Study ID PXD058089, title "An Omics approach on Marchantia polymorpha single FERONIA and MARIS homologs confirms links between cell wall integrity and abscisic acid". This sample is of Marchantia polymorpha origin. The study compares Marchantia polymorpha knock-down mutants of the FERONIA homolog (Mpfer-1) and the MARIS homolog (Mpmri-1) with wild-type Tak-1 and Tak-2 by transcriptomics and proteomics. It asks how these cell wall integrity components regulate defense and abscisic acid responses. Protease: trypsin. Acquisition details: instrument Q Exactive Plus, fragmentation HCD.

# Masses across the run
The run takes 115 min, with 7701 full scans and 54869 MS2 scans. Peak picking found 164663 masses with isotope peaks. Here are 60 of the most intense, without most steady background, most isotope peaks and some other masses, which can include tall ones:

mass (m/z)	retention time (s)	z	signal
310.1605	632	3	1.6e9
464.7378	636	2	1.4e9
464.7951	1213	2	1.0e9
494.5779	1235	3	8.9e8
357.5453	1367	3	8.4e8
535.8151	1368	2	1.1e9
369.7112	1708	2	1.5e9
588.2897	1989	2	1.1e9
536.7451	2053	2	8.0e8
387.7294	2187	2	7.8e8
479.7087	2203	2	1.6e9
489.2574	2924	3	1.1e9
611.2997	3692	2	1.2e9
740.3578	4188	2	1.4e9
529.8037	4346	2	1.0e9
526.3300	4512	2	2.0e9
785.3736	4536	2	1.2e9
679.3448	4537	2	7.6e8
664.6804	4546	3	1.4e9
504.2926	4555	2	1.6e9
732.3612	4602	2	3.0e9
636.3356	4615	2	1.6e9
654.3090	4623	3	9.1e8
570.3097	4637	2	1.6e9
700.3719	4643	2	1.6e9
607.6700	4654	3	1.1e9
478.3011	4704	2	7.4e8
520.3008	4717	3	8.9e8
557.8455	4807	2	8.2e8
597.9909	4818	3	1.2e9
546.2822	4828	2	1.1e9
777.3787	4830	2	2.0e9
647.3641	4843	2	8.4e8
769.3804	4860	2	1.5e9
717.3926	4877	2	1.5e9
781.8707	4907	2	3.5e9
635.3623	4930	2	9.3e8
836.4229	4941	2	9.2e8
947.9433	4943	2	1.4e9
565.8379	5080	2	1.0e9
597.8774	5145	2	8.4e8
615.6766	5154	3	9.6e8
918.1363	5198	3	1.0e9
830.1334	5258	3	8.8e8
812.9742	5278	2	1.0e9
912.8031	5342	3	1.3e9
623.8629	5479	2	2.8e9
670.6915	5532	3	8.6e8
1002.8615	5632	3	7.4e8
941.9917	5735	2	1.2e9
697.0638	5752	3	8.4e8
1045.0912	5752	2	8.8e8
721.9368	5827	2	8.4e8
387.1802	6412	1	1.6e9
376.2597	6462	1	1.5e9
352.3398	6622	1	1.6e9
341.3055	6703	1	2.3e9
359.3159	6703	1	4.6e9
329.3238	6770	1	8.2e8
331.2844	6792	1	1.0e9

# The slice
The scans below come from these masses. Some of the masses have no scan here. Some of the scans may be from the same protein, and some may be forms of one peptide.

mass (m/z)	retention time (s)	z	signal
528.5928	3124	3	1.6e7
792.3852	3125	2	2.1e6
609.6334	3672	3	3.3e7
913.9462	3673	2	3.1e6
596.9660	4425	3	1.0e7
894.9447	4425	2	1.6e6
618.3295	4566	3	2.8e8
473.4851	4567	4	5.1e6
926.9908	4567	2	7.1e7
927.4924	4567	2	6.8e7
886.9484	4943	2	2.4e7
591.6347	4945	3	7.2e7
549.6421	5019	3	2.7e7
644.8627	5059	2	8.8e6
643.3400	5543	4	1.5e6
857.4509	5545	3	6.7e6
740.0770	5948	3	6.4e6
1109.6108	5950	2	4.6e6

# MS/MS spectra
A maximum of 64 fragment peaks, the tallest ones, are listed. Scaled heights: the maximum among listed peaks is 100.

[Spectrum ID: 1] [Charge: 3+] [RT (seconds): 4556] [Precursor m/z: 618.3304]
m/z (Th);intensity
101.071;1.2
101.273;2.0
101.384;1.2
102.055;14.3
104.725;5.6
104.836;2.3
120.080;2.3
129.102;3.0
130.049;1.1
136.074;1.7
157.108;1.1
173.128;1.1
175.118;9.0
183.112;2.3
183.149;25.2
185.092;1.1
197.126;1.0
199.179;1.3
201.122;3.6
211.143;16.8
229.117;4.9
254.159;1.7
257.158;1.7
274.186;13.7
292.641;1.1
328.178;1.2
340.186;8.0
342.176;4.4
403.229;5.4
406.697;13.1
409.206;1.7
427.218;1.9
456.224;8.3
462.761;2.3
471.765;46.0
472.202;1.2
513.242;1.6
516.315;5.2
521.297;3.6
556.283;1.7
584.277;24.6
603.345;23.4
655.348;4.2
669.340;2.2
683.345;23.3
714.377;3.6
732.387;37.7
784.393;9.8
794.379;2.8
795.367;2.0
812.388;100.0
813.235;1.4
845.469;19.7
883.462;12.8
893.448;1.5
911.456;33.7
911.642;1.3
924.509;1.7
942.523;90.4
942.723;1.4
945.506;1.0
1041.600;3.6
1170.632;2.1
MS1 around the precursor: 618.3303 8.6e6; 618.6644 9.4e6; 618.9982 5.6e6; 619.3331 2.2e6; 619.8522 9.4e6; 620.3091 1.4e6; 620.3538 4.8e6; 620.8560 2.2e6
Interpreted peaks:
812.39 → b8
942.52 → y8
471.77 → y8++
732.39 → y6
911.46 → b9
183.15 → PL-CO internal
584.28 → b6
603.35 → y5
683.35 → b7
845.47 → y7
211.14 → PL internal
102.06 → immonium E
274.19 → y2
406.70 → b8++
883.46 → a9
784.39 → a8
175.12 → y1
456.22 → b4
340.19 → PLE internal
403.23 → y3
516.32 → y4
229.12 → VE internal
342.18 → b7++
655.35 → a7
201.12 → SI internal
1041.60 → y9
521.30 → y9++
714.38 → y6-H2O
794.38 → b8-H2O
183.11 → SI-H2O internal
462.76 → y8-H2O++
669.34 → b13++
1170.63 → y10
795.37 → b8-NH3
427.22 → PLES internal
254.16 → b2
924.51 → y8-H2O
257.16 → y2-NH3
556.28 → a6
513.24 → b5
893.45 → b9-H2O
292.64 → b6++
173.13 → SI-CO internal
157.11 → y1-H2O
185.09 → PS internal
197.13 → VP internal
ID: RPSDGAVEVPLESIEVR 0.99

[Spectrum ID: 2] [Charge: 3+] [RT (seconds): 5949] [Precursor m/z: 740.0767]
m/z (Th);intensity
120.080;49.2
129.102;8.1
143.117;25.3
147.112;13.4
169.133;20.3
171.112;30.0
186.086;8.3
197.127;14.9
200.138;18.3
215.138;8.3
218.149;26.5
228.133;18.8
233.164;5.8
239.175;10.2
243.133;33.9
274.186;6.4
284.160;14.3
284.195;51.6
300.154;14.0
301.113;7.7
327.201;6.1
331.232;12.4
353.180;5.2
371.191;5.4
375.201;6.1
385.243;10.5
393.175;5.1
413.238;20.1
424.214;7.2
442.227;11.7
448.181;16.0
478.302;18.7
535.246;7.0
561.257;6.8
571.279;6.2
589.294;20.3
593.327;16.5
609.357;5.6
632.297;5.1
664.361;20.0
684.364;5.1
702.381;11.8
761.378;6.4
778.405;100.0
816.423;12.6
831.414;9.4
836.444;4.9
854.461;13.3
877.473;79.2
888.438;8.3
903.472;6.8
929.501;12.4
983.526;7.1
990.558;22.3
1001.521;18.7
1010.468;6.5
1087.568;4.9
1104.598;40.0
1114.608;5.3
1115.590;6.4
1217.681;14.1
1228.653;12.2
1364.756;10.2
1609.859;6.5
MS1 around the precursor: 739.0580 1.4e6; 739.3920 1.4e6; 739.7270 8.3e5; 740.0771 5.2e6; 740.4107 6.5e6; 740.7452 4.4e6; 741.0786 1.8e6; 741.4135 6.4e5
Interpreted peaks:
778.41 → y7
877.47 → y8
284.20 → b3
120.08 → immonium F
1104.60 → y10
243.13 → IE internal
171.11 → b2
218.15 → y2
143.12 → a2
990.56 → y9
169.13 → PV-CO internal
589.29 → PVSSAF internal
413.24 → b4
664.36 → y6
228.13 → IN internal
1001.52 → b10
478.30 → y4
200.14 → y2-H2O
593.33 → y5
448.18 → NADF internal
197.13 → PV internal
284.16 → PVS internal
1217.68 → y11
147.11 → y1
854.46 → b9
331.23 → y3
1228.65 → b12
442.23 → PVSSA internal
385.24 → a4
1364.76 → y12
186.09 → NA internal
215.14 → IE-CO internal
129.10 → y1-H2O
301.11 → NAD internal
1609.86 → y15
761.38 → y7-NH3
327.20 → NLV internal
375.20 → FIN internal
609.36 → b6
371.19 → PVSS internal
1114.61 → b11
393.18 → SSAF internal
836.44 → b9-H2O
1087.57 → y10-NH3
ID: GLIEPVSSAFINLVNADFIAK 0.99

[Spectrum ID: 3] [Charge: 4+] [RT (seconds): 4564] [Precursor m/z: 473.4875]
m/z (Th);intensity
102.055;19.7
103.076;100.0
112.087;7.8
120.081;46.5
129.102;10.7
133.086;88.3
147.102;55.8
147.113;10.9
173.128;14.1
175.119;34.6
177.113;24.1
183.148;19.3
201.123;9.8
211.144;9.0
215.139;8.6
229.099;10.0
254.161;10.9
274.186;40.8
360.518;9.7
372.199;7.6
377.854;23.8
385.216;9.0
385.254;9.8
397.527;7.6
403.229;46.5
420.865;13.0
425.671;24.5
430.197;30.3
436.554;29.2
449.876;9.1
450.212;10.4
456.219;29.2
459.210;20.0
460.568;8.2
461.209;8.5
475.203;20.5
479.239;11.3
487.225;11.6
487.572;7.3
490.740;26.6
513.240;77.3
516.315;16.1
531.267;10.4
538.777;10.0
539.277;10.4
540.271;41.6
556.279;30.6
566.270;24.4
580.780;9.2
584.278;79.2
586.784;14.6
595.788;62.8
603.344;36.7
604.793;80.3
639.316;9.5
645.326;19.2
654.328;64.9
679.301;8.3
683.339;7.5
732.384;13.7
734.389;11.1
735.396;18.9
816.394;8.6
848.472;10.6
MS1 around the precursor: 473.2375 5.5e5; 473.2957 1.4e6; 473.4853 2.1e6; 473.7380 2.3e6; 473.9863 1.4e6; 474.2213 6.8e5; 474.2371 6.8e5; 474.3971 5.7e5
Against scan 1, this peptide measures about 37.95 Da heavier. Shared peaks include scan 1's b6, b7, y1, y2, y3, y4, y5 and y6. Shifted by that mass, divided by the ion's charge: that scan's b8++ to 425.67.
Interpreted peaks:
604.79 → y10++
584.28 → b6
513.24 → b5
654.33 → y11++
595.79 → y10-H2O++
403.23 → y3
274.19 → y2
603.34 → y5
175.12 → y1
556.28 → a6
456.22 → b4
425.67 → b8++
566.27 → b6-H2O
475.20 → b9++
459.21 → ESIE internal
102.06 → immonium E
183.15 → PL-CO internal
645.33 → y11-H2O++
516.32 → y4
173.13 → SI-CO internal
732.38 → y6
254.16 → b2
201.12 → SI internal
211.14 → PL internal
385.22 → y3-H2O
679.30 → b13-H2O++
112.09 → immonium R-NH3
683.34 → b7
ID: RPSDGAVEVPLESIEVR with a calcium ion in place of two protons (+37.947 Da); the site is not settled 0.90

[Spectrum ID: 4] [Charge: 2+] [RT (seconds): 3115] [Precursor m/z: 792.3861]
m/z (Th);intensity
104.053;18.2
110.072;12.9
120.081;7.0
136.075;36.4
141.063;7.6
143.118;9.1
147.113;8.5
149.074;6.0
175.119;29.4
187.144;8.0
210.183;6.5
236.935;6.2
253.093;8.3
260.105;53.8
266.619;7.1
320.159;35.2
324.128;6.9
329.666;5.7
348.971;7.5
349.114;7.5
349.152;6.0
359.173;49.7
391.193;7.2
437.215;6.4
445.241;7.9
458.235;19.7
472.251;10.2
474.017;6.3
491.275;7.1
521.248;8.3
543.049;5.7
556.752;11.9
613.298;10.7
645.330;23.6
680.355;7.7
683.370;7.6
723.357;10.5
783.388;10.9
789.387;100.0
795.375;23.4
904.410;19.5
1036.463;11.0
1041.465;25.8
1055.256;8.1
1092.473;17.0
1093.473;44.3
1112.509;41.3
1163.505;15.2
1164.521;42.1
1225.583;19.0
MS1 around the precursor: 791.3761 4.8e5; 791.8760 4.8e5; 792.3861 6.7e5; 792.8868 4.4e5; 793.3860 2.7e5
Interpreted peaks:
789.39 → y7
260.11 → b2
359.17 → b3
1112.51 → y10
136.08 → immonium Y
175.12 → y1
1041.47 → y9
795.38 → b7
458.24 → y4
904.41 → y8
1225.58 → y11
104.05 → immonium M
110.07 → immonium H
556.75 → y10++
783.39 → precursor-H2O++
613.30 → y11++
472.25 → b4
521.25 → y9++
253.09 → HD internal
680.36 → b6
324.13 → AHD internal
437.22 → IAHD internal
ID: MQVIAHDPYAPADR 0.99

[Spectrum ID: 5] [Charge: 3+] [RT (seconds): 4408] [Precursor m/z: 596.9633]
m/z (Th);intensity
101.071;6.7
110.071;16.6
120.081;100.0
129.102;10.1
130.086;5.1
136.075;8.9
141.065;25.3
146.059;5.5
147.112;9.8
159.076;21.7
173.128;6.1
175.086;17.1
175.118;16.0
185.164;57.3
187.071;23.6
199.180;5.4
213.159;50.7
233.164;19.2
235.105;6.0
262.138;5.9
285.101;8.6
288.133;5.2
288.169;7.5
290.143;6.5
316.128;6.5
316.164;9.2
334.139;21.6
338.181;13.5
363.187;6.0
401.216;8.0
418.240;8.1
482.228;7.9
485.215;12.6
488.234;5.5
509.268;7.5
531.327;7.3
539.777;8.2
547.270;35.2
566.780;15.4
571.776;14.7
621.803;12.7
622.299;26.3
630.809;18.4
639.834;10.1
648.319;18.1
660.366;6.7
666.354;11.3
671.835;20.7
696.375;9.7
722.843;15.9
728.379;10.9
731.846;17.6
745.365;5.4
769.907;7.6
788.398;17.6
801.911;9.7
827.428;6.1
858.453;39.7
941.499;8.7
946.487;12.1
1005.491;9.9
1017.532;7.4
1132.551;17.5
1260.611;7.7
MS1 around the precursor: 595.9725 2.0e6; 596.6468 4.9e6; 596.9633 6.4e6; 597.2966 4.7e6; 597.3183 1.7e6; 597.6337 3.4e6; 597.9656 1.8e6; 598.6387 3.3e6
Interpreted peaks:
120.08 → immonium F
858.45 → y8
547.27 → y5
187.07 → b2
159.08 → a2
334.14 → b3
671.84 → y12++
648.32 → y6
110.07 → immonium H
571.78 → y10++
338.18 → SLH internal
485.22 → SLHM(+15.99) internal
728.38 → y13++
639.83 → y12-CH4SO++
129.10 → y1-H2O
1005.49 → y9
147.11 → y1
801.91 → y14++
696.38 → y13-CH4SO++
285.10 → HM(+15.99) internal
539.78 → y10-CH4SO++
769.91 → y14-CH4SO++
316.13 → b3-H2O
363.19 → y3
262.14 → y2
130.09 → y1-NH3
ID: ADFISLHM(+15.99)PLTPSTDK 0.99

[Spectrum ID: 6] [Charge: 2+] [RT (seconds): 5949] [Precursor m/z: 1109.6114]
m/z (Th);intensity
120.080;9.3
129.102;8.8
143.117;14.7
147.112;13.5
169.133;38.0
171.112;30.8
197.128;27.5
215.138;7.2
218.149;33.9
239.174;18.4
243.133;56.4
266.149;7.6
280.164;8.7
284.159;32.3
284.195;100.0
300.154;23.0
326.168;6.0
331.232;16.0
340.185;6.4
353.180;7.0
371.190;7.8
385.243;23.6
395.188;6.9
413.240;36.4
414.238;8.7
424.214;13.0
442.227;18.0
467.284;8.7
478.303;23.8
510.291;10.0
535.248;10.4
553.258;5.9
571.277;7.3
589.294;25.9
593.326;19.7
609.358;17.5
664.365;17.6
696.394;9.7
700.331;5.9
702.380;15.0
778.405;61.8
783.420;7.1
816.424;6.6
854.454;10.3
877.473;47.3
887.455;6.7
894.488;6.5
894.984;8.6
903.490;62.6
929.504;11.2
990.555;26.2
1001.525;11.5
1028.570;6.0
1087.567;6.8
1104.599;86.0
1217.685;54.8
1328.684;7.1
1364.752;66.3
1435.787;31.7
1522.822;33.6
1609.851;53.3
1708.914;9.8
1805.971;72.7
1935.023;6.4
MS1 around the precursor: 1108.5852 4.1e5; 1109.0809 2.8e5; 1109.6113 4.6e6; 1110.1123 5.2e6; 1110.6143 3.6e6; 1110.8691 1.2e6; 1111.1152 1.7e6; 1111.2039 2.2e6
Same neutral mass as scan 2, in a different charge state and at about the same time. Shared peaks include scan 2's y6, y7, y8, y9, y10, y11, y12 and y15.
Interpreted peaks:
284.20 → b3
1104.60 → y10
1805.97 → y17
1364.75 → y12
903.49 → y17++
778.41 → y7
243.13 → IE internal
1217.69 → y11
1609.85 → y15
877.47 → y8
169.13 → PV-CO internal
413.24 → b4
218.15 → y2
1522.82 → y14
284.16 → PVS internal
1435.79 → y13
171.11 → b2
197.13 → PV internal
990.56 → y9
589.29 → PVSSAF internal
478.30 → y4
385.24 → a4
593.33 → y5
442.23 → PVSSA internal
664.37 → y6
609.36 → b6
331.23 → y3
143.12 → a2
147.11 → y1
1001.53 → b10
854.45 → b9
510.29 → b5
1708.91 → y16
696.39 → b7
120.08 → immonium F
129.10 → y1-H2O
894.98 → y17-NH3++
371.19 → PVSS internal
266.15 → PVS-H2O internal
215.14 → IE-CO internal
783.42 → b8
1087.57 → y10-NH3
894.49 → y17-H2O++
340.19 → IEP internal
1935.02 → y18
326.17 → EPV internal
ID: GLIEPVSSAFINLVNADFIAK 0.99

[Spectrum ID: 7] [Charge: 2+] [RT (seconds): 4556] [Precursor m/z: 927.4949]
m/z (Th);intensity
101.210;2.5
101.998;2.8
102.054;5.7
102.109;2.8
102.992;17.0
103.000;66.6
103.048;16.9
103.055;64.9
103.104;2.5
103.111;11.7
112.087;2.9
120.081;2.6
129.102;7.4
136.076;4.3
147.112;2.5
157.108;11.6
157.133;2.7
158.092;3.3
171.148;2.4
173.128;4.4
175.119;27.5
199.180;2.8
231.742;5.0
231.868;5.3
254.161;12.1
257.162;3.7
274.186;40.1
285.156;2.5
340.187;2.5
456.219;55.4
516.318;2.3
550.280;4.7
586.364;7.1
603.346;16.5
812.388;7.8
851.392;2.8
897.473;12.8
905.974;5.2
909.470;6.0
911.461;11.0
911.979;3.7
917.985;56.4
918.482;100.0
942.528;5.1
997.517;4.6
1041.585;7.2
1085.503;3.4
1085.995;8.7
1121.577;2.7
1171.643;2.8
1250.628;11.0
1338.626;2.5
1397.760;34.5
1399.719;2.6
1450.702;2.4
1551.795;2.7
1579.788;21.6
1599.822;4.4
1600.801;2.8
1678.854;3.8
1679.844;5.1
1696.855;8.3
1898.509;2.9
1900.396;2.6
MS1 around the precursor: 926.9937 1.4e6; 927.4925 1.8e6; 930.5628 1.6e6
Interpreted peaks:
918.48 → precursor-NH3++
917.99 → precursor-H2O++
456.22 → b4
274.19 → y2
1397.76 → y13
175.12 → y1
1579.79 → b15
603.35 → y5
254.16 → b2
157.11 → y1-H2O
911.46 → b9
1250.63 → b12
1696.86 → y16
812.39 → b8
1041.59 → y9
102.05 → immonium E
1679.84 → y16-NH3
942.53 → y8
1599.82 → y15
1678.85 → b16
257.16 → y2-NH3
158.09 → y1-NH3
112.09 → immonium R-NH3
1551.80 → a15
1121.58 → b11
340.19 → PLE internal
516.32 → y4
ID: RPSDGAVEVPLESIEVR via the M+1 peak 0.99

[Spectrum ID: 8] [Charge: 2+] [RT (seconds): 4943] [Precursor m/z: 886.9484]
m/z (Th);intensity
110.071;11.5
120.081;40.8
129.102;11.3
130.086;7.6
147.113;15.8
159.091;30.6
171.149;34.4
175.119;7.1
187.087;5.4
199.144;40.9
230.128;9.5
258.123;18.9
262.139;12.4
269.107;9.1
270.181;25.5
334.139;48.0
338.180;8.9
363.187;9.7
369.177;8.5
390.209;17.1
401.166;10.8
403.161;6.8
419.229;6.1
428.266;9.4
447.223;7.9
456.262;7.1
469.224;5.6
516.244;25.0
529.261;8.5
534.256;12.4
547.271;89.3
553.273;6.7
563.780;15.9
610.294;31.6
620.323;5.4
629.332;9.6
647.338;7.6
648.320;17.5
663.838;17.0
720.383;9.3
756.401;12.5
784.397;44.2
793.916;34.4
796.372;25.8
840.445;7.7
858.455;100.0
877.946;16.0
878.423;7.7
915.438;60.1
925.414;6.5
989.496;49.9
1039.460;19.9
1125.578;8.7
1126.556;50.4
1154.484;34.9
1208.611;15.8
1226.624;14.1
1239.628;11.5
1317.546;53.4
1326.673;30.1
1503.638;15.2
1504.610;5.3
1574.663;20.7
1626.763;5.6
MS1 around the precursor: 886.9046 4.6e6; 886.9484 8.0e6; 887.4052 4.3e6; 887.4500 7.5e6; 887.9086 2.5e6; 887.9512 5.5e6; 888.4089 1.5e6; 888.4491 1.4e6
Relative to scan 5, the neutral mass is about 15.99 Da lighter. Recurring here: scan 5's b3, y1, y2, y3, y5, y6 and y8. Moved by the same mass, divided by the ion's charge: that scan's y9 to 989.50, y10++ to 563.78, y12++ to 663.84, y13++ to 720.38, y14++ to 793.92.
Interpreted peaks:
858.46 → y8
547.27 → y5
915.44 → b8
1126.56 → y10
989.50 → y9
334.14 → b3
784.40 → b7
120.08 → immonium F
793.92 → y14++
1326.67 → y12
516.24 → b5-H2O
648.32 → y6
663.84 → y12++
877.95 → precursor-H2O++
563.78 → y10++
147.11 → y1
1208.61 → b11-H2O
1226.62 → b11
756.40 → a7
534.26 → b5
262.14 → y2
110.07 → immonium H
1239.63 → y11
129.10 → y1-H2O
401.17 → PSTD internal
363.19 → y3
629.33 → b6-H2O
720.38 → y13++
269.11 → HM internal
338.18 → SLH internal
1125.58 → b10
529.26 → y5-H2O
447.22 → b4
840.45 → y8-H2O
647.34 → b6
130.09 → y1-NH3
419.23 → a4
469.22 → SLHM internal
620.32 → y11++
ID: ADFISLHMPLTPSTDK 0.99
Apparently also in the isolation window: VVAWYDNEWGYSQR, charge 2, m/z 886.90; its peaks: y1 175.12, b2 199.14, b3 270.18, y3 390.21, b4 456.26, y4 553.27, y5 610.29, y6 796.37, y7 925.41, y8 1039.46, y9 1154.48, y10 1317.55, y12 1574.66

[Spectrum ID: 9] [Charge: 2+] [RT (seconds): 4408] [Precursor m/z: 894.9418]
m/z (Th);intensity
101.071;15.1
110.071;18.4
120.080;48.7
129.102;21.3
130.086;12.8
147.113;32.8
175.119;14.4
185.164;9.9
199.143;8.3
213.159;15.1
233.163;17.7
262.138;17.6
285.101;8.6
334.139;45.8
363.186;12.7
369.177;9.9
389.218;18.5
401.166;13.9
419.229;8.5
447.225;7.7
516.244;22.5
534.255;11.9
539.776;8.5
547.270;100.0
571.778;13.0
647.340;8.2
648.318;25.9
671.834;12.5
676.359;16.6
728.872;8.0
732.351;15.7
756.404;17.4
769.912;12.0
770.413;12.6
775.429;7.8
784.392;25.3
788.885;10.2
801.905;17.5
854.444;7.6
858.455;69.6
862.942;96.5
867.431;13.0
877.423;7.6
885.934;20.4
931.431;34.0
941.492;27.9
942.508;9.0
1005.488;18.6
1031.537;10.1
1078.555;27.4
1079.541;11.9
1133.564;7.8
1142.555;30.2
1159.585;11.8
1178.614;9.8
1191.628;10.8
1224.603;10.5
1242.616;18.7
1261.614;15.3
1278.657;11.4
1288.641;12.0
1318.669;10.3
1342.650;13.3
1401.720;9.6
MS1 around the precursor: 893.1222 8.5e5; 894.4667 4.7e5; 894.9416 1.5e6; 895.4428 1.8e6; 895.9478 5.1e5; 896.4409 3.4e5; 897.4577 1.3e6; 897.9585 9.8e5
Same neutral mass as scan 5, at another charge and at about the same time. Recurring here: that scan's y3, y5, y6, y8, y9, y10++, y12++ and y14++.
Interpreted peaks:
547.27 → y5
862.94 → precursor-CH4SO++
858.46 → y8
120.08 → immonium F
334.14 → b3
931.43 → b8
147.11 → y1
1142.56 → y10
941.49 → y9-CH4SO
1078.56 → y10-CH4SO
648.32 → y6
784.39 → b7
516.24 → b5-H2O
129.10 → y1-H2O
885.93 → precursor-H2O++
1242.62 → b11
1005.49 → y9
110.07 → immonium H
262.14 → y2
801.91 → y14++
756.40 → a7
401.17 → PSTD internal
1342.65 → y12
867.43 → b8-CH4SO
571.78 → y10++
130.09 → y1-NH3
363.19 → y3
770.41 → y14-CH4SO++ isotope
671.83 → y12++
769.91 → y14-CH4SO++
534.26 → b5
1278.66 → y12-CH4SO
1191.63 → y11-CH4SO
1224.60 → b11-H2O
1178.61 → b11-CH4SO
285.10 → HM(+15.99) internal
539.78 → y10-CH4SO++
419.23 → a4
647.34 → b6
447.23 → b4
ID: ADFISLHM(+15.99)PLTPSTDK 0.99

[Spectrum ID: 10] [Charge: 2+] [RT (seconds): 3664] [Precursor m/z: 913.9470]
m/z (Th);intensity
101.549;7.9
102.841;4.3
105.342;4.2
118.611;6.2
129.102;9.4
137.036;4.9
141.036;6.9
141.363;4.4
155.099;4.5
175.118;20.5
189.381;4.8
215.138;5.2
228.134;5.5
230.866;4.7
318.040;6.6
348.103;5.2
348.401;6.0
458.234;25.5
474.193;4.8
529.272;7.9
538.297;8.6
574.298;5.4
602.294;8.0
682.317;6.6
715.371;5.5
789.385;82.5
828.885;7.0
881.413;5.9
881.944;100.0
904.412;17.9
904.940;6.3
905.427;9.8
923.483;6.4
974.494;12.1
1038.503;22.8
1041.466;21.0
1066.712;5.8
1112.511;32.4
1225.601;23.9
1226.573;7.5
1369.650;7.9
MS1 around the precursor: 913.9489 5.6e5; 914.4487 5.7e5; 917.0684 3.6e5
Against scan 4, the neutral mass is about 243.12 Da heavier. Shared peaks include that scan's y1, y4, y7, y8, y9, y10 and y11. Shifted by that mass: that scan's b3 to 602.29 (b6 here), b4 to 715.37 (b7 here), b6 to 923.48 (b9 here), b7 to 1038.50 (b10 here).
Interpreted peaks:
881.94 → precursor-CH4SO++
789.39 → y7
1112.51 → y10
458.23 → y4
1225.60 → y11
1038.50 → b10
1041.47 → y9
175.12 → y1
904.41 → y8
905.43 → precursor-NH3++
538.30 → b6-CH4SO
602.29 → b6
529.27 → y5
1369.65 → b13
828.89 → y15++
923.48 → b9
904.94 → precursor-H2O++
715.37 → b7
228.13 → b3
574.30 → a6
ID: GLGM(+15.99)QVIAHDPYAPADR 0.99

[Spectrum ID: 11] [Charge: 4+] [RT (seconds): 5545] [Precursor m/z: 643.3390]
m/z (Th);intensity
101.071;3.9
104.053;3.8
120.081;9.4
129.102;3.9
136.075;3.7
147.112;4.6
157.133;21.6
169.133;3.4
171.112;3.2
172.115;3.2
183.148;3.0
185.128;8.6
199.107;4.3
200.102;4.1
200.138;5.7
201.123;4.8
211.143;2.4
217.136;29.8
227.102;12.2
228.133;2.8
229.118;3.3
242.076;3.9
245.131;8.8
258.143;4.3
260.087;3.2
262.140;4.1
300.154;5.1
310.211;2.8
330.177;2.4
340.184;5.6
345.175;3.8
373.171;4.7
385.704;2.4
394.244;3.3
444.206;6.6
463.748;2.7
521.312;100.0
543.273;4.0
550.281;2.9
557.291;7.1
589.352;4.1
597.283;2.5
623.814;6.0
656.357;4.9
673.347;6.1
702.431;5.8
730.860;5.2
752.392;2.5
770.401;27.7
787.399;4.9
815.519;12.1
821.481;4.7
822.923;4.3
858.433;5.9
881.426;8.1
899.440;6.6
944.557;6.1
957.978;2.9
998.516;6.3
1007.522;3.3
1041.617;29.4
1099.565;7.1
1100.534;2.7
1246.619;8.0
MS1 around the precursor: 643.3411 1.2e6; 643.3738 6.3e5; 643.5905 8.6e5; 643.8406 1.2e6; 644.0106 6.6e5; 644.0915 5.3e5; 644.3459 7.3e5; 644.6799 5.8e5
Interpreted peaks:
770.40 → y7
157.13 → a2
120.08 → immonium F
185.13 → b2
881.43 → y8-H2O
1246.62 → y11
557.29 → b6
1099.57 → y10
899.44 → y8
444.21 → b5
998.52 → y9
673.35 → y6
623.81 → y11++
858.43 → y16++
730.86 → y13++
300.15 → b3
787.40 → y14++
656.36 → b7
373.17 → LDSG internal
147.11 → y1
822.92 → y15++
258.14 → SGI internal
262.14 → y2
101.07 → immonium Q
129.10 → y1-H2O
242.08 → DSG-H2O internal
1007.52 → y19++
394.24 → PPAK internal
260.09 → DSG internal
550.28 → y10++
957.98 → y18++
752.39 → y7-H2O
385.70 → y7++
ID: ALDSGIVAQAALDVFTVEPPAKDDK 0.99

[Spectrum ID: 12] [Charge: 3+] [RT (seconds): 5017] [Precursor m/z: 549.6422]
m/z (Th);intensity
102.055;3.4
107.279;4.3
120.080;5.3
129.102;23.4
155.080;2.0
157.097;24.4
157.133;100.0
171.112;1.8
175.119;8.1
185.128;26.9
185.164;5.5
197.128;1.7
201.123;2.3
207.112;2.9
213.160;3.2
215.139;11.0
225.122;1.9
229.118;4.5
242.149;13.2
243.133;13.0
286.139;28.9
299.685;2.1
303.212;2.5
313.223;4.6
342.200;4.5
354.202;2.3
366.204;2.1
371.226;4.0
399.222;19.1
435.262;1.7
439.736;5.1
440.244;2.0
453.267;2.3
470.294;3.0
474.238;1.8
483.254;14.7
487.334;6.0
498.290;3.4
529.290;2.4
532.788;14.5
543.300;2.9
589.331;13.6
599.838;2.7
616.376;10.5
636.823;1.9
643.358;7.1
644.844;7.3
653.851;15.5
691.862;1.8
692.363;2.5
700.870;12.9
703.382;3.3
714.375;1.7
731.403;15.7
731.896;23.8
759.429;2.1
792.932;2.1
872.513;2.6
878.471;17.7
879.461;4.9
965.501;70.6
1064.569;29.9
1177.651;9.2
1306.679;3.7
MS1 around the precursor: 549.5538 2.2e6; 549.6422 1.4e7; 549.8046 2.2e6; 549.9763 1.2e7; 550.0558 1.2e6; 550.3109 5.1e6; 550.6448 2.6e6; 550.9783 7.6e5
Interpreted peaks:
157.13 → a2
965.50 → y8
1064.57 → y9
286.14 → GVE internal
185.13 → b2
157.10 → GV internal
731.90 → y13++
129.10 → GV-CO internal
399.22 → IGVE internal
878.47 → y7
731.40 → y6
653.85 → y11++
483.25 → y8++
532.79 → y9++
589.33 → y10++
242.15 → b3
243.13 → EL internal
215.14 → EL-CO internal
616.38 → y5
1177.65 → y10
175.12 → y1
644.84 → y11-H2O++
487.33 → y4
185.16 → LV-CO internal
120.08 → immonium F
439.74 → y7++
313.22 → ALK internal
229.12 → VE internal
342.20 → VEL internal
102.06 → immonium E
703.38 → y12++
213.16 → LV internal
303.21 → y2
201.12 → VE-CO internal
366.20 → y6++
299.69 → y5-H2O++
225.12 → EL-H2O internal
171.11 → IG internal
714.38 → y6-NH3
ID: AIGVELVSFDEALKR 0.99

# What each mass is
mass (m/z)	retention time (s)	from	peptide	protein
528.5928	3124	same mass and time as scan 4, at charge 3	MQVIAHDPYAPADR	D-3-phosphoglycerate dehydrogenase (A0A176WQX5)
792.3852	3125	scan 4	MQVIAHDPYAPADR	D-3-phosphoglycerate dehydrogenase (A0A176WQX5)
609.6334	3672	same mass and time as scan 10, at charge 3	GLGM(+15.99)QVIAHDPYAPADR	D-3-phosphoglycerate dehydrogenase (A0A176WQX5)
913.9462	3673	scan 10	GLGM(+15.99)QVIAHDPYAPADR	D-3-phosphoglycerate dehydrogenase (A0A176WQX5)
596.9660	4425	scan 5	ADFISLHM(+15.99)PLTPSTDK	D-3-phosphoglycerate dehydrogenase (A0A176WQX5)
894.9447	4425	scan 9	ADFISLHM(+15.99)PLTPSTDK	D-3-phosphoglycerate dehydrogenase (A0A176WQX5)
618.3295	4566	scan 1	RPSDGAVEVPLESIEVR	D-3-phosphoglycerate dehydrogenase (A0A176WQX5)
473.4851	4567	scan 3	RPSDGAVEVPLESIEVR with a calcium ion in place of two protons (+37.947 Da); the site is not settled	D-3-phosphoglycerate dehydrogenase (A0A176WQX5)
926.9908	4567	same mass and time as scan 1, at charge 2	RPSDGAVEVPLESIEVR	D-3-phosphoglycerate dehydrogenase (A0A176WQX5)
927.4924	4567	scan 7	RPSDGAVEVPLESIEVR via the M+1 peak	D-3-phosphoglycerate dehydrogenase (A0A176WQX5)
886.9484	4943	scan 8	ADFISLHMPLTPSTDK	D-3-phosphoglycerate dehydrogenase (A0A176WQX5)
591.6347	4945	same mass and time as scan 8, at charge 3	ADFISLHMPLTPSTDK	D-3-phosphoglycerate dehydrogenase (A0A176WQX5)
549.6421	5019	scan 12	AIGVELVSFDEALKR	D-3-phosphoglycerate dehydrogenase (A0A176WQX5)
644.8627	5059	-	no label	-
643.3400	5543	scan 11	ALDSGIVAQAALDVFTVEPPAKDDK	D-3-phosphoglycerate dehydrogenase (A0A176WQX5)
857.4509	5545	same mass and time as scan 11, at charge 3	ALDSGIVAQAALDVFTVEPPAKDDK	D-3-phosphoglycerate dehydrogenase (A0A176WQX5)
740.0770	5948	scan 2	GLIEPVSSAFINLVNADFIAK	D-3-phosphoglycerate dehydrogenase (A0A176WQX5)
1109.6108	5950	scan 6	GLIEPVSSAFINLVNADFIAK	D-3-phosphoglycerate dehydrogenase (A0A176WQX5)

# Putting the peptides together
- Scans 1, 2, 3, 4, 5, 6, 7, 8, 9, 10, 11 and 12: 7 peptides of D-3-phosphoglycerate dehydrogenase (AXG93_1333s1150, A0A176WQX5). These scans cover residues 249-265, 268-298, 331-355, 465-485 and 496-512 of its 630 residues.